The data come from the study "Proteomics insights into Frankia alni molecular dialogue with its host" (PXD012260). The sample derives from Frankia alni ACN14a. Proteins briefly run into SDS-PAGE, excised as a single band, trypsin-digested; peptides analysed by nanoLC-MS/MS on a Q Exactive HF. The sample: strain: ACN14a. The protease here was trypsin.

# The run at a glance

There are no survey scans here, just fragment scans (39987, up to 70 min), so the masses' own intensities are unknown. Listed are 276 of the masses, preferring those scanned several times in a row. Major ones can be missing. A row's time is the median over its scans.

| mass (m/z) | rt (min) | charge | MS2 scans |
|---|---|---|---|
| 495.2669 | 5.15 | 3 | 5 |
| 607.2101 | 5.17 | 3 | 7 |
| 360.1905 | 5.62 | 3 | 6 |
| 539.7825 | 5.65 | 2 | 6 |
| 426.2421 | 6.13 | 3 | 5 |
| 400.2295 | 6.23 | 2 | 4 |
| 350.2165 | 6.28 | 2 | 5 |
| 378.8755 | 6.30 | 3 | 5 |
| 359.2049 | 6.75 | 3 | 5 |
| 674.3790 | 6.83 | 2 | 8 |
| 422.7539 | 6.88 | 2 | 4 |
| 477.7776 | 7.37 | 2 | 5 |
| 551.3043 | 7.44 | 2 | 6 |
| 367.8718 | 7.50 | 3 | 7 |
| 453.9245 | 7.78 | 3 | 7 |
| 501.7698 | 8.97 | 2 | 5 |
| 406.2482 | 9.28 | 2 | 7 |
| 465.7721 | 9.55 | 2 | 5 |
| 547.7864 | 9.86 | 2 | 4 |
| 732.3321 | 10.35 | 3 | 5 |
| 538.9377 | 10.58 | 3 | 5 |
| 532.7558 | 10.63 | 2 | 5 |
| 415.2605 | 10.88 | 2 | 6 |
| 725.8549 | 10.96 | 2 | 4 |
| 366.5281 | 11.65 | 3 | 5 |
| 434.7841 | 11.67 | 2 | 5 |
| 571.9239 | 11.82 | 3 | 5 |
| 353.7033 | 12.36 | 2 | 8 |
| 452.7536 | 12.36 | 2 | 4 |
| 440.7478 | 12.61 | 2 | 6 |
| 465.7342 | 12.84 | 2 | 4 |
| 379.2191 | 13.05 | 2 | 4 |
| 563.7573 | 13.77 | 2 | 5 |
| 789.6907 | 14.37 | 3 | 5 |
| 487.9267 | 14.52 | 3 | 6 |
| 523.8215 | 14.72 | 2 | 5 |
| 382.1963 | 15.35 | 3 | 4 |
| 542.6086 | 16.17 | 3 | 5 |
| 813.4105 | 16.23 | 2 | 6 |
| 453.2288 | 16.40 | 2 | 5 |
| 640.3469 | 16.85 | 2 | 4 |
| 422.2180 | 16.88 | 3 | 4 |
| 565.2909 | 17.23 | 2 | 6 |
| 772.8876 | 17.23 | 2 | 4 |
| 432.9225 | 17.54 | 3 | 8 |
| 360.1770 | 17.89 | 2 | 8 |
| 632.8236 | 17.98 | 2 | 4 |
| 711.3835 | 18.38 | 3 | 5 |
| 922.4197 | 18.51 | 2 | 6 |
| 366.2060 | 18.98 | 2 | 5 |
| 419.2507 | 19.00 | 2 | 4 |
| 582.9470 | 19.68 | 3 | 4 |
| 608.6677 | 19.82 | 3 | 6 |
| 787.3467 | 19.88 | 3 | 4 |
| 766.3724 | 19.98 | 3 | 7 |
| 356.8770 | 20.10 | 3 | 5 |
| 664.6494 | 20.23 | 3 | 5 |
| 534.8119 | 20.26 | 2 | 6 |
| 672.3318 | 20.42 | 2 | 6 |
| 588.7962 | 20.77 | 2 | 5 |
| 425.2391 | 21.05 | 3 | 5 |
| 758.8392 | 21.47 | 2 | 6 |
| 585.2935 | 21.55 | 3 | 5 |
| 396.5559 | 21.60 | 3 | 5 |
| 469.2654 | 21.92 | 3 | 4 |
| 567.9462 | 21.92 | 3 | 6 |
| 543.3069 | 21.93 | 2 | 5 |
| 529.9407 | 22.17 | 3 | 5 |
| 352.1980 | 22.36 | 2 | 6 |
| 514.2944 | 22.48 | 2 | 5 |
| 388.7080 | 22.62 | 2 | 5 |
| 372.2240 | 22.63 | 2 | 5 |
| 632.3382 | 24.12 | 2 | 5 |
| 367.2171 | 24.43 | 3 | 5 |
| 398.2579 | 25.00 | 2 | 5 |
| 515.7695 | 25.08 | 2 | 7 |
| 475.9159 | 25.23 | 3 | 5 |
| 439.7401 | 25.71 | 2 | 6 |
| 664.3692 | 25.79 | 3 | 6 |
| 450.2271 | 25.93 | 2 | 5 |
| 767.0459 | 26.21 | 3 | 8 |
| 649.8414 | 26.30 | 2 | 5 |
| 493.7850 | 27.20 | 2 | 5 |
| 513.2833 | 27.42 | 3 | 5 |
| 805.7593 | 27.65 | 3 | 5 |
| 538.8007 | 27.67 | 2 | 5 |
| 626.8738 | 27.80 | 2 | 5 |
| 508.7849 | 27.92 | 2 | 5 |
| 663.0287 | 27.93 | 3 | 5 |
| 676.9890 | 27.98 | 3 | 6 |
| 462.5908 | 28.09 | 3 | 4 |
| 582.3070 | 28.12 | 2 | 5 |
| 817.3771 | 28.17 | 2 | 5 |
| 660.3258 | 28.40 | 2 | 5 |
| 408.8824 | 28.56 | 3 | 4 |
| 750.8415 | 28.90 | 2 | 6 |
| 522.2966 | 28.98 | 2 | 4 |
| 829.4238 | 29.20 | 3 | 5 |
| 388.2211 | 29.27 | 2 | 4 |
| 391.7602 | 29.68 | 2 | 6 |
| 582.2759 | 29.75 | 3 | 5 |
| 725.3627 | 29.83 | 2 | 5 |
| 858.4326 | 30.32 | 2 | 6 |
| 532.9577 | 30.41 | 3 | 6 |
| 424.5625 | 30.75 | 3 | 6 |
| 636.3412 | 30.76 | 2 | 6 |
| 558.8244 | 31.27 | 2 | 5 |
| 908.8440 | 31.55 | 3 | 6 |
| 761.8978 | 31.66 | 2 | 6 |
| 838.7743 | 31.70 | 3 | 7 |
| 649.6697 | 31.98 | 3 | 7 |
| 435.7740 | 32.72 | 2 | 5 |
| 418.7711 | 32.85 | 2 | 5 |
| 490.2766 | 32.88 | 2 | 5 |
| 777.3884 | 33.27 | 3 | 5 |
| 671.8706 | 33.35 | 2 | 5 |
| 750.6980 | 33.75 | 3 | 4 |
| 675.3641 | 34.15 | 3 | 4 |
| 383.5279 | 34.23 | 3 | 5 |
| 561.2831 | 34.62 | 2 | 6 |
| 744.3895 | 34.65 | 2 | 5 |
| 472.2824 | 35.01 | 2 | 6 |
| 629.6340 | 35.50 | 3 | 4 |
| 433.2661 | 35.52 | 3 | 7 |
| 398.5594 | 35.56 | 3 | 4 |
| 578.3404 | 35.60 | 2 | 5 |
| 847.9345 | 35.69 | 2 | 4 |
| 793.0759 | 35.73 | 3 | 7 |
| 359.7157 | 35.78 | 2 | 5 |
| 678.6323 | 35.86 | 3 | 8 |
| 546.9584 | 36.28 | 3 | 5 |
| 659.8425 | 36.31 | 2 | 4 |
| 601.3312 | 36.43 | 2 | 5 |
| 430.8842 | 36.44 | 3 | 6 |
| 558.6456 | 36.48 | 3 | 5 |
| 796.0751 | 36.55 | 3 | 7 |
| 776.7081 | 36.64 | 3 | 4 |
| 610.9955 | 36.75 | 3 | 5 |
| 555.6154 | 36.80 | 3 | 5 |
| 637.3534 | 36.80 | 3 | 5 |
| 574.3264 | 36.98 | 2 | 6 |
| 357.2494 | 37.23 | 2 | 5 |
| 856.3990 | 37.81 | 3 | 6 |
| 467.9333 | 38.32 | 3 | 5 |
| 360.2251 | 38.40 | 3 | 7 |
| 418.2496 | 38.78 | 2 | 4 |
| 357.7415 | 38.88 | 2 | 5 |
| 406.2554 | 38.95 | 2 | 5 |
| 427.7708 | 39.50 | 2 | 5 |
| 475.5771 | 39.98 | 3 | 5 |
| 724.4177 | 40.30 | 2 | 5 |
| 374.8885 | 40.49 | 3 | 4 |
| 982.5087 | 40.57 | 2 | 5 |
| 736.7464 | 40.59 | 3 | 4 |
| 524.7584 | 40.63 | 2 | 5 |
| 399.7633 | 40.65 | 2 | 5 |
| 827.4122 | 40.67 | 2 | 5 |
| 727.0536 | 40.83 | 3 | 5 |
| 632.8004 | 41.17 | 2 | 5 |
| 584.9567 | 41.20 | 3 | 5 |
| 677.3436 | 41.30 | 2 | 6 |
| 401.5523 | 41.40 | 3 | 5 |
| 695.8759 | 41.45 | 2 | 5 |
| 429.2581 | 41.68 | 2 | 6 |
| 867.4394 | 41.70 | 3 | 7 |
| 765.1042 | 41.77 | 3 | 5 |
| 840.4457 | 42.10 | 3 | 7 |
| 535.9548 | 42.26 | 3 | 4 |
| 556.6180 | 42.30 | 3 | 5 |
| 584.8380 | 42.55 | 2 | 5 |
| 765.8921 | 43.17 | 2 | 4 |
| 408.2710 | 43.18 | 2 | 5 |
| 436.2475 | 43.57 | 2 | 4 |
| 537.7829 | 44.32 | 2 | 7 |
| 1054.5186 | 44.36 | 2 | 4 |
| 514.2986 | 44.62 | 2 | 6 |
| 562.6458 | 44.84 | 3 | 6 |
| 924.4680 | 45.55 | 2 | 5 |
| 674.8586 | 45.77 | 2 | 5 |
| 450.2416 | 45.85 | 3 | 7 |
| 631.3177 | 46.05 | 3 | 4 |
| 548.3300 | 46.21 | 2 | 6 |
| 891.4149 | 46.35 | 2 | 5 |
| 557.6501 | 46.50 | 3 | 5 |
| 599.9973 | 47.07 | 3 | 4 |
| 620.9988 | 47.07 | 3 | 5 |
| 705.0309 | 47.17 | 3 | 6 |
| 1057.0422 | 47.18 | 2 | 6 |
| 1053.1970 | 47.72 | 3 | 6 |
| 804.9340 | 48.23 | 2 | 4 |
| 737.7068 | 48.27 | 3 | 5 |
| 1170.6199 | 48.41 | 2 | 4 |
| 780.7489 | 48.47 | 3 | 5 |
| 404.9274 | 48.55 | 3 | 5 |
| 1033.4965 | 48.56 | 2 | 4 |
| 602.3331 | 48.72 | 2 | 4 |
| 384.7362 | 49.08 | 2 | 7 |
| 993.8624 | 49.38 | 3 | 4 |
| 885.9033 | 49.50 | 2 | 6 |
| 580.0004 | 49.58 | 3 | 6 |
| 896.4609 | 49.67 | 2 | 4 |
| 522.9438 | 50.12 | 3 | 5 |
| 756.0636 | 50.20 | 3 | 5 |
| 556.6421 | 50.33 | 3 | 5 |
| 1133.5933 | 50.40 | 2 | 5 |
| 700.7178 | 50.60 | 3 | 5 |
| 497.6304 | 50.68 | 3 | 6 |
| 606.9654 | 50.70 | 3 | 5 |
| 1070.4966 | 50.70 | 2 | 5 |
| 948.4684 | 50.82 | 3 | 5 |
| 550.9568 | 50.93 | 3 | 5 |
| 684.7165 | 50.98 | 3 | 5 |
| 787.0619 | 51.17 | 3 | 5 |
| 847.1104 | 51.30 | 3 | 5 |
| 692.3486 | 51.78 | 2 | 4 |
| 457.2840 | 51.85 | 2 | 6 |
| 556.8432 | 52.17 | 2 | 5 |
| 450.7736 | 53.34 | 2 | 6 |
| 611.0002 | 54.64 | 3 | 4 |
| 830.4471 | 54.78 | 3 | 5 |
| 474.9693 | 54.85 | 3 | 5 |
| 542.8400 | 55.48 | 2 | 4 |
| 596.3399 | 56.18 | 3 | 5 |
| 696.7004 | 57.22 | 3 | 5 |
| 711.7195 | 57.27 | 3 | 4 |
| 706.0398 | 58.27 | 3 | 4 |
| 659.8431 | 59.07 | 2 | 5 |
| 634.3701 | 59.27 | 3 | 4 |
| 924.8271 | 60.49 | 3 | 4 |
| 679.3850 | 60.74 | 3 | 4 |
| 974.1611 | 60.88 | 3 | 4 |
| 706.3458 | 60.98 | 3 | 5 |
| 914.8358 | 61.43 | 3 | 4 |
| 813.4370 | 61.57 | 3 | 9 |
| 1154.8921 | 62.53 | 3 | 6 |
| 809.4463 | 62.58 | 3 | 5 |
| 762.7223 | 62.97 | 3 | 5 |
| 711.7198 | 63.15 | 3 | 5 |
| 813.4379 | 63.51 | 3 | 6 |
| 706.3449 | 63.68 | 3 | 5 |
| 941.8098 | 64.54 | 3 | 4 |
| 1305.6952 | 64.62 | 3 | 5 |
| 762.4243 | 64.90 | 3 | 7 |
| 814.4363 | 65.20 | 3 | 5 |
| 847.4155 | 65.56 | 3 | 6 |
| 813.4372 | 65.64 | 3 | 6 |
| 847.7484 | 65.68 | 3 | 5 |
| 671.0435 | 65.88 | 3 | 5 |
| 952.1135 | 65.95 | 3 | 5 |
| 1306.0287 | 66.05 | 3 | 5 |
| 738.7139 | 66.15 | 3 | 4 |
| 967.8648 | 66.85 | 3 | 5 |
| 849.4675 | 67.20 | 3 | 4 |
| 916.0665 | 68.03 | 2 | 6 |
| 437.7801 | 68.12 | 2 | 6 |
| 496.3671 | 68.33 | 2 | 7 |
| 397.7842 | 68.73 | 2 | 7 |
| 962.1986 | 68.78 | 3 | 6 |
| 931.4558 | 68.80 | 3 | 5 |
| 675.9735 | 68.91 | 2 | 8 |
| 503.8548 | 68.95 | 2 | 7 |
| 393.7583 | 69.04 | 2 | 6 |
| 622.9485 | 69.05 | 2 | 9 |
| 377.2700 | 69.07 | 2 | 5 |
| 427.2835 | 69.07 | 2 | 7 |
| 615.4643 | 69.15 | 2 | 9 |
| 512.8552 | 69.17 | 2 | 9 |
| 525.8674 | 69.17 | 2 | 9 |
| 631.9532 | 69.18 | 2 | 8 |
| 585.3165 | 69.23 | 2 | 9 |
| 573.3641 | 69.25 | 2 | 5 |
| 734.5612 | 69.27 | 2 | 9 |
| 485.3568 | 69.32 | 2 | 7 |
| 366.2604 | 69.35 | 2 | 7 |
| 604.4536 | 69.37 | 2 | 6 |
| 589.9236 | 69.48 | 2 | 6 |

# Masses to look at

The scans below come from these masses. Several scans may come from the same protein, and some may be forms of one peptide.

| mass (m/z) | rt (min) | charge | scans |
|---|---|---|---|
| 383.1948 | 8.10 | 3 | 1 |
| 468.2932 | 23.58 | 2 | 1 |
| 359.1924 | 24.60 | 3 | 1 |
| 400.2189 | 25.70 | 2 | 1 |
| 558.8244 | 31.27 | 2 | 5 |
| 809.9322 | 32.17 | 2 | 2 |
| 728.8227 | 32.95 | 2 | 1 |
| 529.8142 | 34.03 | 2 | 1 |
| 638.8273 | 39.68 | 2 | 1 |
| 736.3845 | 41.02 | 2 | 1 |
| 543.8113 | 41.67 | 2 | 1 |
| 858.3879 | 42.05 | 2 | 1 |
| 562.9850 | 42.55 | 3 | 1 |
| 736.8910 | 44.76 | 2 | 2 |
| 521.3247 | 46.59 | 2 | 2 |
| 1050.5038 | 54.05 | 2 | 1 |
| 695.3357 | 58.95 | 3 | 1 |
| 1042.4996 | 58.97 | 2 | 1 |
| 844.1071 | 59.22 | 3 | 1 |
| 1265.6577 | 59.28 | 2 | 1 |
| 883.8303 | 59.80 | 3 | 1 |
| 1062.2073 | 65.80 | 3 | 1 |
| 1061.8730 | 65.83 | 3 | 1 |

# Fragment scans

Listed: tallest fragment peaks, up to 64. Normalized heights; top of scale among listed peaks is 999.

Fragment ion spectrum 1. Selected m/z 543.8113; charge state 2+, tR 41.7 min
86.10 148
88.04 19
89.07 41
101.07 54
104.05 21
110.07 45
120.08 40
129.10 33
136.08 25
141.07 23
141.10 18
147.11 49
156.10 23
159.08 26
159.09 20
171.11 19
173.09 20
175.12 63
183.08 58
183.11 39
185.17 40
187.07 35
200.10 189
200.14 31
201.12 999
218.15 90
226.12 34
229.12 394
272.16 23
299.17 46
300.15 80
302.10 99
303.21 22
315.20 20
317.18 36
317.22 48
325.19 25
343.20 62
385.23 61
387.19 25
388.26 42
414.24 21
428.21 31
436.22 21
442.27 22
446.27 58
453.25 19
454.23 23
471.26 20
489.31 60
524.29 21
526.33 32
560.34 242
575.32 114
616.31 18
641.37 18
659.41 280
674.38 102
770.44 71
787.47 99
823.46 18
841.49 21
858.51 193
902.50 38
Identified fragments: {"147.11": "y1 +K", "218.15": "y2 +A", "317.22": "y3 +V", "388.26": "y4 +A", "489.31": "y5 +T", "560.34": "y6 +A", "659.41": "y7 +V", "787.47": "y8 +Q", "858.51": "y9 +A", "229.12": "b2 +DI", "300.15": "b3 +A", "428.21": "b4 +Q", "129.10": "y1-H2O", "770.44": "y8-NH3", "385.23": "y8-H2O²⁺", "841.49": "y9-NH3", "88.04": "a1", "201.12": "a2", "272.16": "a3", "171.11": "internal VA", "173.09": "internal AT", "200.10": "internal AQ", "299.17": "internal AQV", "343.20": "internal VATA", "86.10": "immonium L/I", "101.07": "immonium Q"}
Top candidate: DIAQVATAVAK (confidence 99%)
From: Circadian input-output histidine kinase CikA (FRAAL6455, Q0RBV2)
Probable second peptide in the scan: ADDLVEGLTR (2+, m/z 544.78): y1 175.12, b2 187.07, b3 302.10, y4 446.27, y5 575.32, y6 674.38, y8 902.50

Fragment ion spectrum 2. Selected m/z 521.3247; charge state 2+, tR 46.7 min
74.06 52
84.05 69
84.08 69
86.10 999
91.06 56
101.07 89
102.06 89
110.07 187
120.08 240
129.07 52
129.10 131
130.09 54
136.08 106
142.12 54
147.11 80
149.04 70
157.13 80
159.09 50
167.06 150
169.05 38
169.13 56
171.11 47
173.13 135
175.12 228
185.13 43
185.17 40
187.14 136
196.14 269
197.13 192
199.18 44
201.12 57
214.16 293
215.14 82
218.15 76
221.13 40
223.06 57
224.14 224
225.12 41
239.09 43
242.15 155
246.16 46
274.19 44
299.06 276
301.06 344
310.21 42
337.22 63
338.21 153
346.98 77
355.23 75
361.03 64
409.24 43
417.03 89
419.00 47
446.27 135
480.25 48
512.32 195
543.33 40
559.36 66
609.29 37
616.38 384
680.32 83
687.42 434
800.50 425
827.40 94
Identified fragments: {"175.12": "y1 +R", "274.19": "y2 +V", "446.27": "y4 +TA", "559.36": "y5 +L", "616.38": "y6 +G", "687.42": "y7 +A", "800.50": "y8 +L", "242.15": "b2 +QL", "355.23": "b3 +L", "224.14": "b2-H2O", "225.12": "b2-NH3", "337.22": "b3-H2O", "338.21": "b3-NH3", "409.24": "b4-NH3", "101.07": "a1", "214.16": "a2", "512.32": "p-H2O²⁺", "129.07": "internal AG", "157.13": "internal LA-CO", "171.11": "internal GL", "185.13": "internal LA", "187.14": "internal LT-CO", "197.13": "internal LT-H2O", "215.14": "internal LT", "74.06": "immonium T", "84.05": "immonium Q-NH3", "86.10": "immonium L/I"}
Top candidate: QLLAGLTAVR (confidence 99%)
From: Circadian input-output histidine kinase CikA (FRAAL6455, Q0RBV2)

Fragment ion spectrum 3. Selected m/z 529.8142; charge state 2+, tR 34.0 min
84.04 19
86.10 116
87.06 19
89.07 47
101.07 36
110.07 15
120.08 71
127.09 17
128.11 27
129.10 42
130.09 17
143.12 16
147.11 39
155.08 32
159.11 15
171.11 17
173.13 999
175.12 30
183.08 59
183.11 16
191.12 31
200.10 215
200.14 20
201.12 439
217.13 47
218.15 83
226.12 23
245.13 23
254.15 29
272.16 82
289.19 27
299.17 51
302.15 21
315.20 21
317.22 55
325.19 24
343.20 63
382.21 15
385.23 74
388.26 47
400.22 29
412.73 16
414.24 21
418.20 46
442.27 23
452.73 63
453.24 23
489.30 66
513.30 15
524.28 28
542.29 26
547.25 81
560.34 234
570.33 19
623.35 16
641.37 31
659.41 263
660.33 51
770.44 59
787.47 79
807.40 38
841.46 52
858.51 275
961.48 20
Identified fragments: {"147.11": "y1 +K", "218.15": "y2 +A", "317.22": "y3 +V", "388.26": "y4 +A", "489.30": "y5 +T", "560.34": "y6 +A", "659.41": "y7 +V", "787.47": "y8 +Q", "858.51": "y9 +A", "201.12": "b2 +SI", "272.16": "b3 +A", "400.22": "b4 +Q", "570.33": "b6 +VA", "129.10": "y1-H2O", "130.09": "y1-NH3", "200.14": "y2-H2O", "770.44": "y8-NH3", "385.23": "y8-H2O²⁺", "183.11": "b2-H2O", "254.15": "b3-H2O", "382.21": "b4-H2O", "173.13": "a2", "143.12": "internal VA-CO", "171.11": "internal VA", "200.10": "internal AQ", "299.17": "internal AQV", "343.20": "internal VATA", "84.04": "immonium Q-NH3", "86.10": "immonium L/I", "101.07": "immonium Q"}
Top candidate: SIAQVATAVAK (confidence 99%)
From: Circadian input-output histidine kinase CikA (FRAAL6455, Q0RBV2)
Probable second peptide in the scan: VGPFIEGGER (2+, m/z 530.77): y1 175.12, y4 418.20, y5 547.25, y7 807.40, y9 961.48

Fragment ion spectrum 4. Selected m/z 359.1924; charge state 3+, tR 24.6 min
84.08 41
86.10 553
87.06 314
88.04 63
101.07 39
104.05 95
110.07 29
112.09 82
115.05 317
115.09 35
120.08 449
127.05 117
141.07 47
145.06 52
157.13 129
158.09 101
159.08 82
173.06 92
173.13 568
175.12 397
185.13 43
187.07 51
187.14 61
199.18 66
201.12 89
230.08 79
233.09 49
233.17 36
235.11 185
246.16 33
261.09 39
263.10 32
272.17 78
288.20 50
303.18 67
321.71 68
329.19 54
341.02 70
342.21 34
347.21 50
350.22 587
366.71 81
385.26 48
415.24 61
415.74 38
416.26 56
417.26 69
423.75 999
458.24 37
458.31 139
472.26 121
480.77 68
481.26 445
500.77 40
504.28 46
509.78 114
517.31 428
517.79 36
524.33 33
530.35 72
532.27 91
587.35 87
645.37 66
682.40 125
Identified fragments: {"175.12": "y1 +R", "272.17": "y2 +P", "385.26": "y3 +L", "321.71": "y5²⁺ +TR", "350.22": "y6²⁺ +G", "423.75": "y7²⁺ +F", "481.26": "y8²⁺ +D", "509.78": "y9²⁺ +G", "115.05": "b2 +GG", "230.08": "b3 +D", "158.09": "y1-NH3", "524.33": "y4-NH3", "682.40": "y6-NH3", "415.24": "y7-NH3²⁺", "472.26": "y8-H2O²⁺", "500.77": "y9-H2O²⁺", "87.06": "a2", "141.07": "internal GT-H2O", "145.06": "internal GD-CO", "159.08": "internal GT", "173.06": "internal GD", "235.11": "internal DF-CO", "263.10": "internal DF", "86.10": "immonium L/I", "88.04": "immonium D", "112.09": "immonium R-NH3", "120.08": "immonium F"}
Top candidate: GGDFGTRLPR (confidence 99%)
From: Circadian input-output histidine kinase CikA (FRAAL6455, Q0RBV2)

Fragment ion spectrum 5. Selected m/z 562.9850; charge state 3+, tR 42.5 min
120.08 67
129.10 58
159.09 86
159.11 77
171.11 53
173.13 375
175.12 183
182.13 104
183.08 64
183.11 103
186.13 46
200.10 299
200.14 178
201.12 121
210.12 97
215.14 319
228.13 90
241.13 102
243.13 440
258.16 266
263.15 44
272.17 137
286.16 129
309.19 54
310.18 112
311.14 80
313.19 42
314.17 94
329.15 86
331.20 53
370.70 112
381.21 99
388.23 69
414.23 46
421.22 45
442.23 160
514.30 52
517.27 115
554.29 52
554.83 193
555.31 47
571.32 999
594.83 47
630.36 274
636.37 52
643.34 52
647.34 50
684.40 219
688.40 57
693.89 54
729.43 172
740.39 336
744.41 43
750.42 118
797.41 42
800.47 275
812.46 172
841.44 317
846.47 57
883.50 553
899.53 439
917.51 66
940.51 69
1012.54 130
Identified fragments: {"647.34": "y6", "846.47": "y8 +AK", "594.83": "y12²⁺", "800.47": "y16²⁺", "201.12": "b2 +SI", "129.10": "y1-H2O", "183.11": "b2-H2O", "173.13": "a2"}
Top candidate: SIAQVATAVAKGDLSQK (confidence 90%)
From: Circadian input-output histidine kinase CikA (FRAAL6455, Q0RBV2)
Probable second peptide in the scan: IEAQIPGLER (2+, m/z 563.32): y1 175.12, b2 243.13, b3 314.17, b4 442.23, y5 571.32, y6 684.40, y7 812.46, y8 883.50, y9 1012.54

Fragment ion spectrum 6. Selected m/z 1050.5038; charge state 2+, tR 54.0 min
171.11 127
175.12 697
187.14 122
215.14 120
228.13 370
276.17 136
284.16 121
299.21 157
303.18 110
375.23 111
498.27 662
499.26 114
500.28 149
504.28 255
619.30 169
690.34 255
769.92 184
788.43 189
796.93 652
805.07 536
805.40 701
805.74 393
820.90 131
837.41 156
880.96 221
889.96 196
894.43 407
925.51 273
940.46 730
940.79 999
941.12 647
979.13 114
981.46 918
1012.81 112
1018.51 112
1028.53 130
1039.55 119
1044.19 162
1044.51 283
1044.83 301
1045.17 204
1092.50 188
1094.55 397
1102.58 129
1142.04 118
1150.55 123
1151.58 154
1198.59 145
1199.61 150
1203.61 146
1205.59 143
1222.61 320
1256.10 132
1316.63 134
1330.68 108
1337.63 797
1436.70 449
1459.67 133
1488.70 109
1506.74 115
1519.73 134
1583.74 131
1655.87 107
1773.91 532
Identified fragments: {"175.12": "y1 +R", "276.17": "y2 +T", "375.23": "y3 +V", "504.28": "y4 +E", "619.30": "y5 +D", "690.34": "y6 +A", "837.41": "y7 +F", "894.43": "y8 +G", "981.46": "y9 +S", "1094.55": "y10 +L", "1222.61": "y11 +Q", "1337.63": "y12 +D", "1436.70": "y13 +V", "1583.74": "y14 +M[Oxidation]", "1205.59": "y11-NH3", "1519.73": "y14-CH4SO", "284.16": "b3-H2O", "1018.51": "p-CH4SO²⁺"}
Top candidate: STINTM[Oxidation]VDQLSGFADEVTR (confidence 99%)
From: Circadian input-output histidine kinase CikA (FRAAL6455, Q0RBV2)

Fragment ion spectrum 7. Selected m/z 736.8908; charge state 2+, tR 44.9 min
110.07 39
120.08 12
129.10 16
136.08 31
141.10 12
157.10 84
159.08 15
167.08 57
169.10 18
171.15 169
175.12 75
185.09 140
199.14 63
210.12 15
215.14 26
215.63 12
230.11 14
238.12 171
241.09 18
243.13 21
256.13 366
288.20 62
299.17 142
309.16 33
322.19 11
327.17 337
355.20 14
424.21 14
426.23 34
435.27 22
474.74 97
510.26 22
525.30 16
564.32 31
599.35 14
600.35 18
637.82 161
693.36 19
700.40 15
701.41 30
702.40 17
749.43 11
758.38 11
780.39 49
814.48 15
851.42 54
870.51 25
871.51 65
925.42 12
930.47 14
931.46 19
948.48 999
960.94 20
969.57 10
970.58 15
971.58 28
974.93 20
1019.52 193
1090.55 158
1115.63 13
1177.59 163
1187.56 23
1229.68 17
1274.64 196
Identified fragments: {"175.12": "y1 +R", "322.19": "y2 +F", "435.27": "y3 +L", "564.32": "y4 +E", "693.36": "y5 +E", "780.39": "y6 +S", "851.42": "y7 +A", "948.48": "y8 +P", "474.74": "y8²⁺", "1019.52": "y9 +A", "510.26": "y9²⁺", "1090.55": "y10 +A", "1177.59": "y11 +S", "1274.64": "y12 +P", "637.82": "y12²⁺", "199.14": "b2 +VV", "525.30": "b6", "930.47": "y8-H2O", "931.46": "y8-NH3", "171.15": "a2", "141.10": "internal AP-CO", "157.10": "internal PS-CO", "159.08": "internal SA", "167.08": "internal PS-H2O", "169.10": "internal AP", "185.09": "internal PS", "215.14": "internal EL-CO", "230.11": "internal SAA", "238.12": "internal PSA-H2O", "243.13": "internal EL", "256.13": "internal PSA", "327.17": "internal PSAA", "355.20": "internal VPSA", "120.08": "immonium F"}
Top candidate: VVPSAAPASEELFR (confidence 99%)
From: Glutamate-1-semialdehyde 2,1-aminomutase (hemL, Q0RS03)

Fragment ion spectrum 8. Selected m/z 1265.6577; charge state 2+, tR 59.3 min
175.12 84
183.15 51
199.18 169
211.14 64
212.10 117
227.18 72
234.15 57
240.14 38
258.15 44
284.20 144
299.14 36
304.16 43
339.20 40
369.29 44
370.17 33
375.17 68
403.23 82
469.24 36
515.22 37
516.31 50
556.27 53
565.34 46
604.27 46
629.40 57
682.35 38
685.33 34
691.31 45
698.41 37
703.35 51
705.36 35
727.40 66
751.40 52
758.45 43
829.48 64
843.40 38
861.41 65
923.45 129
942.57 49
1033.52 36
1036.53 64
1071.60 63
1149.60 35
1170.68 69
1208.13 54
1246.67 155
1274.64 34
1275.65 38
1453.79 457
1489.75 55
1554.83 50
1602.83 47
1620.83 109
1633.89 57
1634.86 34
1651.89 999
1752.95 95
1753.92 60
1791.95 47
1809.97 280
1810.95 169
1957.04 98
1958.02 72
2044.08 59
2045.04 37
Identified fragments: {"175.12": "y1 +R", "304.16": "y2 +E", "403.23": "y3 +V", "516.31": "y4 +I", "629.40": "y5 +L", "758.45": "y6 +E", "829.48": "y7 +A", "942.57": "y8 +L", "1071.60": "y9 +E", "1170.68": "y10 +V", "1453.79": "y13 +PGE", "727.40": "y13²⁺", "1554.83": "y14 +T", "1651.89": "y15 +P", "1752.95": "y16 +T", "1809.97": "y17 +G", "1957.04": "y18 +F", "2044.08": "y19 +S", "258.15": "b3 +AVS", "1633.89": "y15-H2O", "1634.86": "y15-NH3", "1791.95": "y17-H2O", "240.14": "b3-H2O", "469.24": "b6-H2O", "556.27": "b7-H2O", "703.35": "b8-H2O", "861.41": "b10-H2O", "199.18": "internal LI-CO", "227.18": "internal LI"}
Top candidate: AVSAGTSFGTPTPGEVELAELIVER (confidence 99%)
From: Glutamate-1-semialdehyde 2,1-aminomutase (hemL, Q0RS03)

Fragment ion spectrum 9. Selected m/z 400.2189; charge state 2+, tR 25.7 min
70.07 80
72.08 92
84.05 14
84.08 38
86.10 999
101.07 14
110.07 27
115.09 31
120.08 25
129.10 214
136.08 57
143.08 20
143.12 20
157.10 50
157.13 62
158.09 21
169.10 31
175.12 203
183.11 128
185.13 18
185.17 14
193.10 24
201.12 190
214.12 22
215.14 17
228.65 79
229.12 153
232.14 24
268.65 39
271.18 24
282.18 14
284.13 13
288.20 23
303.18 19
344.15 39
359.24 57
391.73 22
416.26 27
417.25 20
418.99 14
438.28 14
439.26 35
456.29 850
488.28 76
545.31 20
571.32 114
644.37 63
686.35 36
Identified fragments: {"175.12": "y1 +R", "288.20": "y2 +L", "359.24": "y3 +A", "456.29": "y4 +P", "228.65": "y4²⁺", "571.32": "y5 +D", "686.35": "y6 +D", "229.12": "b2 +LD", "344.15": "b3 +D", "158.09": "y1-NH3", "271.18": "y2-NH3", "438.28": "y4-H2O", "439.26": "y4-NH3", "201.12": "a2", "157.13": "internal AL-CO", "169.10": "internal PA", "185.13": "internal AL", "282.18": "internal PAL", "284.13": "internal DPA", "70.07": "immonium P", "86.10": "immonium L/I"}
Top candidate: LDDPALR (confidence 99%)
From: Circadian input-output histidine kinase CikA (FRAAL6455, Q0RBV2)

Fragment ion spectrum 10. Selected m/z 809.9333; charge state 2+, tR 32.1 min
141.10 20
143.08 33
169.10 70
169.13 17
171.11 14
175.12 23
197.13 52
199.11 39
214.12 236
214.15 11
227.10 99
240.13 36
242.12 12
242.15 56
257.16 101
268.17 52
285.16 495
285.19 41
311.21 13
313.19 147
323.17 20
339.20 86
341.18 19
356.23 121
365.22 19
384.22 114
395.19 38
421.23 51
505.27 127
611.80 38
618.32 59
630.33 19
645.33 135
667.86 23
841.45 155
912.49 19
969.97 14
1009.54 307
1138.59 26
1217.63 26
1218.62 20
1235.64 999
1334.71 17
Identified fragments: {"175.12": "y1 +R", "645.33": "y7", "841.45": "y9 +PV", "421.23": "y9²⁺", "912.49": "y10 +A", "1009.54": "y11 +P", "505.27": "y11²⁺", "1138.59": "y12 +E", "1235.64": "y13 +P", "618.32": "y13²⁺", "1334.71": "y14 +V", "667.86": "y14²⁺", "143.08": "b2 +AA", "214.12": "b3 +A", "285.16": "b4 +A", "384.22": "b5 +V", "1217.63": "y13-H2O", "1218.62": "y13-NH3", "257.16": "a4", "356.23": "a5", "141.10": "internal PA-CO", "169.10": "internal PA", "169.13": "internal VP-CO", "171.11": "internal AV", "197.13": "internal VP", "199.11": "internal PE-CO", "227.10": "internal PE", "242.15": "internal AAV", "268.17": "internal AVP", "313.19": "internal AAAV", "339.20": "internal AAVP", "365.22": "internal PAPV", "395.19": "internal PEPA"}
Top candidate: AAAAVPEPAPVPATSGGR (confidence 99%)
From: Glutamate-1-semialdehyde 2,1-aminomutase (hemL, Q0RS03)

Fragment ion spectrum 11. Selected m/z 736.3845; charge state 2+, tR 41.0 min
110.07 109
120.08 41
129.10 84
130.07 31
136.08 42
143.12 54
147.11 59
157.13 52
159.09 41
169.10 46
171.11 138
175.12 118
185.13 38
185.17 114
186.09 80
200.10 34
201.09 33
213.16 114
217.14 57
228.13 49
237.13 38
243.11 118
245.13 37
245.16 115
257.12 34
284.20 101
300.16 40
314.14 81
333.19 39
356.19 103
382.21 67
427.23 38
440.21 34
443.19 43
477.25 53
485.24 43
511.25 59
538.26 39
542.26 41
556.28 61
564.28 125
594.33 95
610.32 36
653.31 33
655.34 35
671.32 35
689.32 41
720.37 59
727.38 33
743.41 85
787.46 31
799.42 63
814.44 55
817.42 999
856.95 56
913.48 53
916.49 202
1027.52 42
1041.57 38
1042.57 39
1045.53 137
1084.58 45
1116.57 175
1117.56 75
Identified fragments: {"147.11": "y1 +K", "333.19": "y2 +W", "477.25": "y4 +GS", "564.28": "y5 +S", "720.37": "y7 +GV", "817.42": "y8 +P", "916.49": "y9 +V", "1045.53": "y10 +E", "1116.57": "y11 +A", "171.11": "b2 +LG", "228.13": "b3 +G", "356.19": "b4 +Q", "427.23": "b5 +A", "556.28": "b6 +E", "655.34": "b7 +V", "129.10": "y1-H2O", "799.42": "y8-H2O", "1027.52": "y10-H2O", "671.32": "y14-NH3²⁺", "538.26": "b6-H2O", "143.12": "a2", "727.38": "p-H2O²⁺", "186.09": "internal GQ", "200.10": "internal QA", "201.09": "internal AE", "243.11": "internal GGQ", "257.12": "internal GQA", "300.16": "internal AEV", "485.24": "internal PGVSGS", "159.09": "immonium W"}
Top candidate: LGGQAEVPGVSGSWK (confidence 99%)
From: Circadian input-output histidine kinase CikA (FRAAL6455, Q0RBV2)

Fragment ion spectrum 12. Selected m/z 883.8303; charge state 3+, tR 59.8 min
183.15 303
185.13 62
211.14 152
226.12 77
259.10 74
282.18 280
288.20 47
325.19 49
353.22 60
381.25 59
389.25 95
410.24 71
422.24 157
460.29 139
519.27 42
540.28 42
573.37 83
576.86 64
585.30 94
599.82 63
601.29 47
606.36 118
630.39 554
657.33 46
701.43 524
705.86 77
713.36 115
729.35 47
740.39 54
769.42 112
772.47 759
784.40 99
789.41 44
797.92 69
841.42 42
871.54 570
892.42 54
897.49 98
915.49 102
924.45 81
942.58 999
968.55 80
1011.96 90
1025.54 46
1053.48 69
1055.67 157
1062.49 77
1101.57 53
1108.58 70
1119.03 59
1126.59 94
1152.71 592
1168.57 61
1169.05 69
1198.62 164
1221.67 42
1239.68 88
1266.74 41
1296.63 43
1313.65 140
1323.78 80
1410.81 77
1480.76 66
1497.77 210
Identified fragments: {"288.20": "y2 +LR", "389.25": "y3 +T", "460.29": "y4 +A", "573.37": "y5 +L", "630.39": "y6 +G", "701.43": "y7 +A", "772.47": "y8 +A", "871.54": "y9 +V", "942.58": "y10 +A", "1152.71": "y12 +PI", "576.86": "y12²⁺", "1266.74": "y13 +N", "1323.78": "y14 +G", "1410.81": "y15 +S", "185.13": "b2 +LA", "282.18": "b3 +P", "353.22": "b4 +A", "410.24": "b5 +G", "606.36": "b7 +PV", "769.42": "b8 +Y", "897.49": "b9 +Q", "1025.54": "b11 +AG", "1126.59": "b12 +T", "1239.68": "b13 +L", "1497.77": "b16 +SGN", "1108.58": "b12-H2O", "1221.67": "b13-H2O", "1480.76": "b16-NH3", "183.15": "internal PI-CO", "211.14": "internal PI", "226.12": "internal PAG", "259.10": "internal SGN", "325.19": "internal NPI", "381.25": "internal PIAV", "422.24": "internal PAGPV", "585.30": "internal PAGPVY"}
Top candidate: LAPAGPVYQAGTLSGNPIAVAAGLATLR (confidence 99%)
From: Glutamate-1-semialdehyde 2,1-aminomutase (hemL, Q0RS03)

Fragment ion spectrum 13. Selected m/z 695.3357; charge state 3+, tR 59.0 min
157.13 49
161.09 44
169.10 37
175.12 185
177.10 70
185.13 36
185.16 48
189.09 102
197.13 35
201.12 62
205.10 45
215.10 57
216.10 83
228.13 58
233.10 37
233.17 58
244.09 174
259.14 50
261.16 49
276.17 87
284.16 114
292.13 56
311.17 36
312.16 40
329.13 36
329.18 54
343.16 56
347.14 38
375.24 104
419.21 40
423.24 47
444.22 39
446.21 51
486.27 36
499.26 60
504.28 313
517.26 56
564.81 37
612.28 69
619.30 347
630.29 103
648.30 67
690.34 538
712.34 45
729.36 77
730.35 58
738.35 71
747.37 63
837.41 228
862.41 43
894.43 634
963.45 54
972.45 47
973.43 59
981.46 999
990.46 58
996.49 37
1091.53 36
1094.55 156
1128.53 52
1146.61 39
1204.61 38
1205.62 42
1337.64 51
Compared with scan 6, this peptide measures about 16.01 Da lighter. The peaks in common include that scan's y4, y5, y6, y7, y8, y9, y10 and y12.
Identified fragments: {"175.12": "y1 +R", "276.17": "y2 +T", "375.24": "y3 +V", "504.28": "y4 +E", "619.30": "y5 +D", "690.34": "y6 +A", "837.41": "y7 +F", "419.21": "y7²⁺", "894.43": "y8 +G", "981.46": "y9 +S", "1094.55": "y10 +L", "1337.64": "y12 +DQ", "189.09": "b2 +ST", "517.26": "b5 +INT", "648.30": "b6 +M", "747.37": "b7 +V", "862.41": "b8 +D", "990.46": "b9 +Q", "259.14": "y2-NH3", "486.27": "y4-H2O", "963.45": "y9-H2O", "284.16": "b3-H2O", "499.26": "b5-H2O", "630.29": "b6-H2O", "729.36": "b7-H2O", "730.35": "b7-NH3", "972.45": "b9-H2O", "973.43": "b9-NH3", "161.09": "a2", "177.10": "internal GF-CO", "201.12": "internal LS", "205.10": "internal GF", "215.10": "internal VD", "216.10": "internal NT", "228.13": "internal IN", "233.10": "internal TM", "244.09": "internal DQ", "292.13": "internal SGF", "311.17": "internal TIN-H2O", "329.13": "internal NTM-H2O", "329.18": "internal TIN", "343.16": "internal VDQ", "347.14": "internal NTM", "446.21": "internal NTMV"}
Top candidate: STINTMVDQLSGFADEVTR (confidence 99%)
From: Circadian input-output histidine kinase CikA (FRAAL6455, Q0RBV2)

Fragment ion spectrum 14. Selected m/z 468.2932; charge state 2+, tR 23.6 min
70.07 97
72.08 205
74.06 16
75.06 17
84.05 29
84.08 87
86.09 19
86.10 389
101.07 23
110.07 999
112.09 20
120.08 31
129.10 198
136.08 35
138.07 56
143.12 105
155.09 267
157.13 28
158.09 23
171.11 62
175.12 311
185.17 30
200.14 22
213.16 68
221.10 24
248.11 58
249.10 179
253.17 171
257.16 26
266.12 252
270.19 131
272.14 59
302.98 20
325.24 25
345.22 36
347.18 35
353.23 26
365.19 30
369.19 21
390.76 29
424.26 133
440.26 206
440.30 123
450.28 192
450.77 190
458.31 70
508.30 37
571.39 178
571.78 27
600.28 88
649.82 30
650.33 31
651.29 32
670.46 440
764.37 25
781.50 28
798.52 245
Identified fragments: {"175.12": "y1 +R", "345.22": "y3 +AV", "458.31": "y4 +L", "571.39": "y5 +I", "670.46": "y6 +V", "798.52": "y7 +Q", "266.12": "b2 +HQ", "365.19": "b3 +V", "158.09": "y1-NH3", "257.16": "y2-NH3", "781.50": "y7-NH3", "248.11": "b2-H2O", "249.10": "b2-NH3", "347.18": "b3-H2O", "143.12": "internal AV-CO", "171.11": "internal AV", "185.17": "internal VI-CO", "213.16": "internal VI", "72.08": "immonium V", "84.05": "immonium Q-NH3", "86.10": "immonium L/I", "101.07": "immonium Q", "110.07": "immonium H", "112.09": "immonium R-NH3"}
Top candidate: HQVILAVR (confidence 99%)
From: Uncharacterized protein (FRAAL2164, Q0RNS3)

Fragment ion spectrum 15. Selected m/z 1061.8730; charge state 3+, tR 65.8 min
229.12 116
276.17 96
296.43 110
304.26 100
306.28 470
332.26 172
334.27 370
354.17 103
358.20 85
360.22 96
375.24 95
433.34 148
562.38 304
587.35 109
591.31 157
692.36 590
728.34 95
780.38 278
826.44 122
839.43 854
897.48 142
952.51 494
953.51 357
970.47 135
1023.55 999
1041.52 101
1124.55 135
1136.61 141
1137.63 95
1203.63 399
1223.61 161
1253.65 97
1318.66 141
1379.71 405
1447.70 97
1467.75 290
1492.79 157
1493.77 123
Identified fragments: {"276.17": "y2 +TR", "375.24": "y3 +V", "591.31": "y5 +SE", "692.36": "y6 +T", "839.43": "y7 +F", "952.51": "y8 +L", "1023.55": "y9 +A", "1136.61": "y10 +L", "1379.71": "y12 +DQ", "1492.79": "y13 +I", "728.34": "b7", "970.47": "b9 +EI", "1041.52": "b10 +A", "358.20": "y3-NH3", "1447.70": "y26-NH3²⁺", "1124.55": "b11-H2O", "1223.61": "b12-H2O", "229.12": "internal DL"}
Top candidate: VGDDLLDEIATVFNGMIDQLALFTSEVTR with an M+1 precursor (confidence 90%)
From: Circadian input-output histidine kinase CikA (FRAAL6455, Q0RBV2)

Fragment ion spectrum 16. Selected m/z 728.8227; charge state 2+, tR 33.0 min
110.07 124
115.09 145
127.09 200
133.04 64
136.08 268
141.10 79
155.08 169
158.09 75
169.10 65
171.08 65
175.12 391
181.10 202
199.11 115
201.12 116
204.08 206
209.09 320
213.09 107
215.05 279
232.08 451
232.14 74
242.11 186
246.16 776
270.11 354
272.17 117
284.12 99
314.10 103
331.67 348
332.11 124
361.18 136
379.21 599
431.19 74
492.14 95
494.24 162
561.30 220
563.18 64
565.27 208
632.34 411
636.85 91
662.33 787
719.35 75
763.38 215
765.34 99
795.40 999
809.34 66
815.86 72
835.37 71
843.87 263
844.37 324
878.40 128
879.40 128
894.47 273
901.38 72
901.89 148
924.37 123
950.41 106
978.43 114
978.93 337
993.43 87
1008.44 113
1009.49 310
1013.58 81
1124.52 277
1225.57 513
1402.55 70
Identified fragments: {"175.12": "y1 +R", "246.16": "y2 +A", "361.18": "y3 +D", "561.30": "y5 +TV", "632.34": "y6 +A", "795.40": "y7 +Y", "894.47": "y8 +V", "1009.49": "y9 +D", "1124.52": "y10 +D", "1225.57": "y11 +T", "232.08": "b2 +AC[Carbamidomethyl]", "563.18": "b5 +TDD", "158.09": "y1-NH3", "204.08": "a2", "314.10": "internal TDD-H2O", "332.11": "internal TDD", "492.14": "internal C[Carbamidomethyl]TDD", "133.04": "immonium C(cam)", "136.08": "immonium Y"}
Top candidate: AC[Carbamidomethyl]TDDVYATVDAR (confidence 99%)
From: Glutamate-1-semialdehyde 2,1-aminomutase (hemL, Q0RS03)
Probable second peptide in the scan: EPGPDGTSREYDDTPADFGR (3+, m/z 727.98): y2 232.14, b3 284.12, y3 379.21, y4 494.24, y5 565.27, y6 662.33, y7 763.38, y8 878.40, y9 993.43

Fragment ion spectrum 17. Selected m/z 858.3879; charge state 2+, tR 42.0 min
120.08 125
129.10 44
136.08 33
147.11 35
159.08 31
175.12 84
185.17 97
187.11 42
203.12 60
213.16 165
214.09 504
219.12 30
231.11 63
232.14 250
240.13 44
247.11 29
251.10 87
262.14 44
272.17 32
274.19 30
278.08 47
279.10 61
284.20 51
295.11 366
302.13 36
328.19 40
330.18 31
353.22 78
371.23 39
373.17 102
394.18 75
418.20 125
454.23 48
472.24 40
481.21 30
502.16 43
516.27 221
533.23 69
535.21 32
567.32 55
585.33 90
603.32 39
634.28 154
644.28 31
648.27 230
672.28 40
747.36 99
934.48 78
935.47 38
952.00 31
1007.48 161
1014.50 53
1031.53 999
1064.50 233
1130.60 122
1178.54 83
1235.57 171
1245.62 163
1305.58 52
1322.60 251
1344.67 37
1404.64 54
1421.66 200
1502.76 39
Identified fragments: {"175.12": "y1 +R", "232.14": "y2 +G", "418.20": "y4 +AD", "533.23": "y5 +D", "634.28": "y6 +T", "747.36": "y7 +L", "1007.48": "y9 +PY", "1064.50": "y10 +G", "1178.54": "y11 +N", "1235.57": "y12 +G", "1322.60": "y13 +S", "1421.66": "y14 +V", "295.11": "b2 +FM[Oxidation]", "394.18": "b3 +V", "481.21": "b4 +S", "1305.58": "y13-NH3", "1404.64": "y14-NH3", "231.11": "b2-CH4SO", "330.18": "b3-CH4SO", "120.08": "immonium F", "136.08": "immonium Y"}
Top candidate: FM[Oxidation]VSGNGPYLTDADGR (confidence 99%)
From: Glutamate-1-semialdehyde 2,1-aminomutase (hemL, Q0RS03)

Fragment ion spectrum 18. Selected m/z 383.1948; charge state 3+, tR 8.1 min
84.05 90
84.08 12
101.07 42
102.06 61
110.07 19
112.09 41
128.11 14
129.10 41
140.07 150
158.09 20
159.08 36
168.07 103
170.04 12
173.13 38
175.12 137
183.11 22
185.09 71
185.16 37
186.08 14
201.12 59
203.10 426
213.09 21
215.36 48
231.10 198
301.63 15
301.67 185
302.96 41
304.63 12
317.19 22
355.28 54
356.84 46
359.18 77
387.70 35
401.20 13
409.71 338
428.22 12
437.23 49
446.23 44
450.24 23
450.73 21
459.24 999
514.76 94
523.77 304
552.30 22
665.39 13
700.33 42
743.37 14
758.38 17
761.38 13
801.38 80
Identified fragments: {"175.12": "y1 +R", "317.19": "y3 +AA", "446.23": "y4 +E", "301.67": "y5²⁺ +R", "359.18": "y6²⁺ +D", "409.71": "y7²⁺ +T", "459.24": "y8²⁺ +V", "523.77": "y9²⁺ +E", "231.10": "b2 +TE", "158.09": "y1-NH3", "428.22": "y4-H2O", "700.33": "y6-NH3", "401.20": "y7-NH3²⁺", "450.24": "y8-H2O²⁺", "450.73": "y8-NH3²⁺", "514.76": "y9-H2O²⁺", "213.09": "b2-H2O", "203.10": "a2", "173.13": "internal VT-CO", "183.11": "internal VT-H2O", "201.12": "internal VT", "84.05": "immonium E-H2O", "102.06": "immonium E", "112.09": "immonium R-NH3"}
Top candidate: TEVTDREAAR (confidence 99%)
From: Circadian input-output histidine kinase CikA (FRAAL6455, Q0RBV2)

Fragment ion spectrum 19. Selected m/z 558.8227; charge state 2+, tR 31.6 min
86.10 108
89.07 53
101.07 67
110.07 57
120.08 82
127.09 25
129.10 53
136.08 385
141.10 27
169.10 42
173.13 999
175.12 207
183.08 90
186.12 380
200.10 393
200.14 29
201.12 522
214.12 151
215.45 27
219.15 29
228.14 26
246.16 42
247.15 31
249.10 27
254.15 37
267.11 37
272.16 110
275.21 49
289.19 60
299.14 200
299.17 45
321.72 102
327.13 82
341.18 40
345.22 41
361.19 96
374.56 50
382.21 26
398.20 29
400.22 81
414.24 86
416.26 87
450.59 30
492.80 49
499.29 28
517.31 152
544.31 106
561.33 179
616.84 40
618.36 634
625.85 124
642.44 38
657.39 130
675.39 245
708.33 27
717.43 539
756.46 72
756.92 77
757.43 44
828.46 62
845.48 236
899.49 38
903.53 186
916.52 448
Identified fragments: {"175.12": "y1 +R", "246.16": "y2 +A", "345.22": "y3 +V", "416.26": "y4 +A", "517.31": "y5 +T", "618.36": "y6 +T", "717.43": "y7 +V", "845.48": "y8 +Q", "916.52": "y9 +A", "201.12": "b2 +SI", "272.16": "b3 +A", "400.22": "b4 +Q", "499.29": "b5 +V", "828.46": "y8-NH3", "414.24": "y8-H2O²⁺", "899.49": "y9-NH3", "254.15": "b3-H2O", "382.21": "b4-H2O", "173.13": "a2", "200.10": "internal AQ", "200.14": "internal QV-CO", "228.14": "internal QV", "299.17": "internal AQV", "86.10": "immonium L/I", "101.07": "immonium Q"}
Top candidate: SIAQVTTAVAR (confidence 99%)
From: Circadian input-output histidine kinase CikA (FRAAL6455, Q0RBV2)
Probable second peptide in the scan: NVFVIGPDKK (2+, m/z 558.82): b2 214.12, y2 275.21, b3 361.19, y5 544.31, y6 657.39, y7 756.46, y8 903.53

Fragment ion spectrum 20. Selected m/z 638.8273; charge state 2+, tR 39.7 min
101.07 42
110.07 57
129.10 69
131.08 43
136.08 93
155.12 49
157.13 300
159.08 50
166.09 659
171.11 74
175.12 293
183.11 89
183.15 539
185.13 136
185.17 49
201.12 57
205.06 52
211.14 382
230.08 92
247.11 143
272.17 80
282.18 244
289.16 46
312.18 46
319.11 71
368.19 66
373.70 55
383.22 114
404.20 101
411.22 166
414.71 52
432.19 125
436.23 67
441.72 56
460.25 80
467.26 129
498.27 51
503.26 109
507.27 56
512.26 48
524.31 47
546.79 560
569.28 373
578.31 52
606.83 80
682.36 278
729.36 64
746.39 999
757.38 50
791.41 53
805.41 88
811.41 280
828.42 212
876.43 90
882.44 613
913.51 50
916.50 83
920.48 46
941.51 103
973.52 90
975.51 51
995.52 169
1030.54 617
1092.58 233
Identified fragments: {"175.12": "y1 +R", "289.16": "y3 +GG", "436.23": "y4 +F", "507.27": "y5 +A", "578.31": "y6 +A", "746.39": "y8 +PA", "373.70": "y8²⁺", "916.50": "y10 +GL", "973.52": "y11 +G", "1030.54": "y12 +G", "247.11": "b2 +VM[Oxidation]", "729.36": "y8-NH3", "183.11": "b2-CH4SO", "467.26": "b6-CH4SO", "606.83": "p-CH4SO²⁺", "319.11": "internal M[Oxidation]GGG"}
Top candidate: VM[Oxidation]GGGLPAAAFGGR (confidence 99%)
From: Glutamate-1-semialdehyde 2,1-aminomutase (hemL, Q0RS03)
Probable second peptide in the scan: ALPLAELGEAHR (2+, m/z 638.85): b2 185.13, b3 282.18, y2 312.18, y3 383.22, y4 512.26, y5 569.28, y6 682.36, y7 811.41, y8 882.44, y9 995.52, y10 1092.58

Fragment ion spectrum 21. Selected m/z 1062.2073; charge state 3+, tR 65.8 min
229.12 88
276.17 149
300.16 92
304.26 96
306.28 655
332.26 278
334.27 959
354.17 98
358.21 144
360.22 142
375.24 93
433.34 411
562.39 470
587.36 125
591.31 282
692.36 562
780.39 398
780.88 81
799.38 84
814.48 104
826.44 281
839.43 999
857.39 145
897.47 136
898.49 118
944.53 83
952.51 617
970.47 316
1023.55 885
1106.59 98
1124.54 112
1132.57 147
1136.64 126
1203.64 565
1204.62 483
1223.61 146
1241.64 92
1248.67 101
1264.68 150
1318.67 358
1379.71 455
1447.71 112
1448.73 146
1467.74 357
Identified fragments: {"276.17": "y2 +TR", "375.24": "y3 +V", "591.31": "y5 +SE", "692.36": "y6 +T", "839.43": "y7 +F", "952.51": "y8 +L", "1023.55": "y9 +A", "1136.64": "y10 +L", "1264.68": "y11 +Q", "1379.71": "y12 +D", "857.39": "b8", "970.47": "b9 +I", "1241.64": "b12 +ATV", "358.21": "y3-NH3", "1447.71": "y26-NH3²⁺", "1124.54": "b11-H2O", "1223.61": "b12-H2O", "229.12": "internal DL"}
Top candidate: VGDDLLDEIATVFNGMIDQLALFTSEVTR with an M+2 precursor (confidence 85%)
From: Circadian input-output histidine kinase CikA (FRAAL6455, Q0RBV2)

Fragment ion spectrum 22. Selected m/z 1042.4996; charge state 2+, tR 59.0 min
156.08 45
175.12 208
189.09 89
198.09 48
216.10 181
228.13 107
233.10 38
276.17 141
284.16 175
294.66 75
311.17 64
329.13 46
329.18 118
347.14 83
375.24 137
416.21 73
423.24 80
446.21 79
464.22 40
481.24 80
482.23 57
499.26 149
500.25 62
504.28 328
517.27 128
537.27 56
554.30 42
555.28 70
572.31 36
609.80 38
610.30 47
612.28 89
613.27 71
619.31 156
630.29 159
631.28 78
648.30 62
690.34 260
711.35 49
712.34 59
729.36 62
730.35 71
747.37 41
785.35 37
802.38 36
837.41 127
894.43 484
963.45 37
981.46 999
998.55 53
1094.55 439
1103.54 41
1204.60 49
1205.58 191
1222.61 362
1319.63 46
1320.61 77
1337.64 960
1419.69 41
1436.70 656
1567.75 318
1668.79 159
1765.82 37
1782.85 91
The same neutral mass as scan 13, at another charge and at about the same time. Shared peaks include scan 13's y4, y5, y6, y7, y8, y9, y10 and y12.
Identified fragments: {"175.12": "y1 +R", "276.17": "y2 +T", "375.24": "y3 +V", "504.28": "y4 +E", "619.31": "y5 +D", "690.34": "y6 +A", "837.41": "y7 +F", "894.43": "y8 +G", "981.46": "y9 +S", "1094.55": "y10 +L", "1222.61": "y11 +Q", "1337.64": "y12 +D", "1436.70": "y13 +V", "1567.75": "y14 +M", "1668.79": "y15 +T", "1782.85": "y16 +N", "189.09": "b2 +ST", "416.21": "b4 +IN", "517.27": "b5 +T", "648.30": "b6 +M", "747.37": "b7 +V", "1103.54": "b10 +DQL", "963.45": "y9-H2O", "482.23": "y9-H2O²⁺", "1204.60": "y11-H2O", "1205.58": "y11-NH3", "1319.63": "y12-H2O", "1320.61": "y12-NH3", "1419.69": "y13-NH3", "1765.82": "y16-NH3", "284.16": "b3-H2O", "499.26": "b5-H2O", "630.29": "b6-H2O", "729.36": "b7-H2O", "730.35": "b7-NH3", "198.09": "internal NT-H2O", "216.10": "internal NT", "228.13": "internal IN", "233.10": "internal TM", "311.17": "internal TIN-H2O", "329.13": "internal NTM-H2O", "329.18": "internal TIN", "347.14": "internal NTM", "446.21": "internal NTMV"}
Top candidate: STINTMVDQLSGFADEVTR (confidence 99%)
From: Circadian input-output histidine kinase CikA (FRAAL6455, Q0RBV2)

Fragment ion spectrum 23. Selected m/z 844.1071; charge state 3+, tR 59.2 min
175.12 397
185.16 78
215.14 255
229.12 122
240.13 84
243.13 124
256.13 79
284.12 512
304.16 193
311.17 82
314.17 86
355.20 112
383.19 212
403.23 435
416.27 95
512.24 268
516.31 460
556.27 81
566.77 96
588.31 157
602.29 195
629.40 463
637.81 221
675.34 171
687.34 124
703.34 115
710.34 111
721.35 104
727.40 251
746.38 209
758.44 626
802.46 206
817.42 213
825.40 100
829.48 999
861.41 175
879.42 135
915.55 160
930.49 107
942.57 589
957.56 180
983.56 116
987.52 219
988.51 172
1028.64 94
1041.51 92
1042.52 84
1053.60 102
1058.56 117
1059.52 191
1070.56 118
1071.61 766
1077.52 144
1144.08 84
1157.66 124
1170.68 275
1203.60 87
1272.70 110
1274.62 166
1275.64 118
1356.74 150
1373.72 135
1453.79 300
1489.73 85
Same neutral mass as scan 8, in a different charge state and at about the same time. Shared peaks include scan 8's y5, y6, y7, y8, y9, y10, y13 and y13²⁺.
Identified fragments: {"175.12": "y1 +R", "304.16": "y2 +E", "403.23": "y3 +V", "516.31": "y4 +I", "629.40": "y5 +L", "758.44": "y6 +E", "829.48": "y7 +A", "942.57": "y8 +L", "1071.61": "y9 +E", "1170.68": "y10 +V", "1356.74": "y12 +GE", "1453.79": "y13 +P", "727.40": "y13²⁺", "721.35": "b8", "879.42": "b10 +GT", "1077.52": "b12 +PT", "1053.60": "y9-H2O", "240.13": "b3-H2O", "311.17": "b4-H2O", "556.27": "b7-H2O", "703.34": "b8-H2O", "861.41": "b10-H2O", "215.14": "internal EL-CO", "229.12": "internal EV", "243.13": "internal EL", "284.12": "internal PGE", "314.17": "internal ELA", "383.19": "internal PGEV", "512.24": "internal PGEVE"}
Top candidate: AVSAGTSFGTPTPGEVELAELIVER (confidence 99%)
From: Glutamate-1-semialdehyde 2,1-aminomutase (hemL, Q0RS03)
Probable second peptide in the scan: GGNSTDELIC[Carbamidomethyl]LILQR (2+, m/z 844.94): y3 416.27, y6 802.46, y7 915.55, y10 1272.70

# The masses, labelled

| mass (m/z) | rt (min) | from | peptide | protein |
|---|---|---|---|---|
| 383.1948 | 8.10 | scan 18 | TEVTDREAAR | Circadian input-output histidine kinase CikA (Q0RBV2) |
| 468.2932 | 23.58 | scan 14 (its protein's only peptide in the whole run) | HQVILAVR | Uncharacterized protein (Q0RNS3) (rests on one peptide) |
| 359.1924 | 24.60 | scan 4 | GGDFGTRLPR | Circadian input-output histidine kinase CikA (Q0RBV2) |
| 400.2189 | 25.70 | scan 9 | LDDPALR | Circadian input-output histidine kinase CikA (Q0RBV2) |
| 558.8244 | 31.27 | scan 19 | SIAQVTTAVAR | Circadian input-output histidine kinase CikA (Q0RBV2) |
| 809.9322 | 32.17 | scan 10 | AAAAVPEPAPVPATSGGR | hemL |
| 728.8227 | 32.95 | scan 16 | AC[Carbamidomethyl]TDDVYATVDAR | hemL |
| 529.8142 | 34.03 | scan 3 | SIAQVATAVAK | Circadian input-output histidine kinase CikA (Q0RBV2) |
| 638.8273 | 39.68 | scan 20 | VM[Oxidation]GGGLPAAAFGGR | hemL |
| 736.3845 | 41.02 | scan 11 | LGGQAEVPGVSGSWK | Circadian input-output histidine kinase CikA (Q0RBV2) |
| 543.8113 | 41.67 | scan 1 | DIAQVATAVAK | Circadian input-output histidine kinase CikA (Q0RBV2) |
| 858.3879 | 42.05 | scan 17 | FM[Oxidation]VSGNGPYLTDADGR | hemL |
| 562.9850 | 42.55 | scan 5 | SIAQVATAVAKGDLSQK | Circadian input-output histidine kinase CikA (Q0RBV2) |
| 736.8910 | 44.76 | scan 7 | VVPSAAPASEELFR | hemL |
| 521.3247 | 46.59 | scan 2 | QLLAGLTAVR | Circadian input-output histidine kinase CikA (Q0RBV2) |
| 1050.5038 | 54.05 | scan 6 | STINTM[Oxidation]VDQLSGFADEVTR | Circadian input-output histidine kinase CikA (Q0RBV2) |
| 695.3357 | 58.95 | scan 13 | STINTMVDQLSGFADEVTR | Circadian input-output histidine kinase CikA (Q0RBV2) |
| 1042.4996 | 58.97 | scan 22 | STINTMVDQLSGFADEVTR | Circadian input-output histidine kinase CikA (Q0RBV2) |
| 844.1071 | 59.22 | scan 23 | AVSAGTSFGTPTPGEVELAELIVER | hemL |
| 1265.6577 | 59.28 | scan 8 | AVSAGTSFGTPTPGEVELAELIVER | hemL |
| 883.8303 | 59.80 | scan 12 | LAPAGPVYQAGTLSGNPIAVAAGLATLR | hemL |
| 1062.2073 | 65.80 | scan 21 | VGDDLLDEIATVFNGMIDQLALFTSEVTR with an M+2 precursor | Circadian input-output histidine kinase CikA (Q0RBV2) |
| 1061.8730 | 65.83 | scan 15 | VGDDLLDEIATVFNGMIDQLALFTSEVTR with an M+1 precursor | Circadian input-output histidine kinase CikA (Q0RBV2) |

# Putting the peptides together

- Scans 1, 2, 3, 4, 5, 6, 9, 11, 13, 15, 18, 19, 21 and 22: 11 peptides of Circadian input-output histidine kinase CikA (FRAAL6455, Q0RBV2). These scans cover residues 44-53, 56-111, 122-136, 155-165, 185-203, 247-263 and 339-349 of its 1340 residues.
- Scans 7, 8, 10, 12, 16, 17, 20 and 23: 7 peptides of Glutamate-1-semialdehyde 2,1-aminomutase (hemL, Q0RS03). These scans cover residues 4-17, 43-58, 86-110, 278-291, 298-338 and 436-453 of its 454 residues.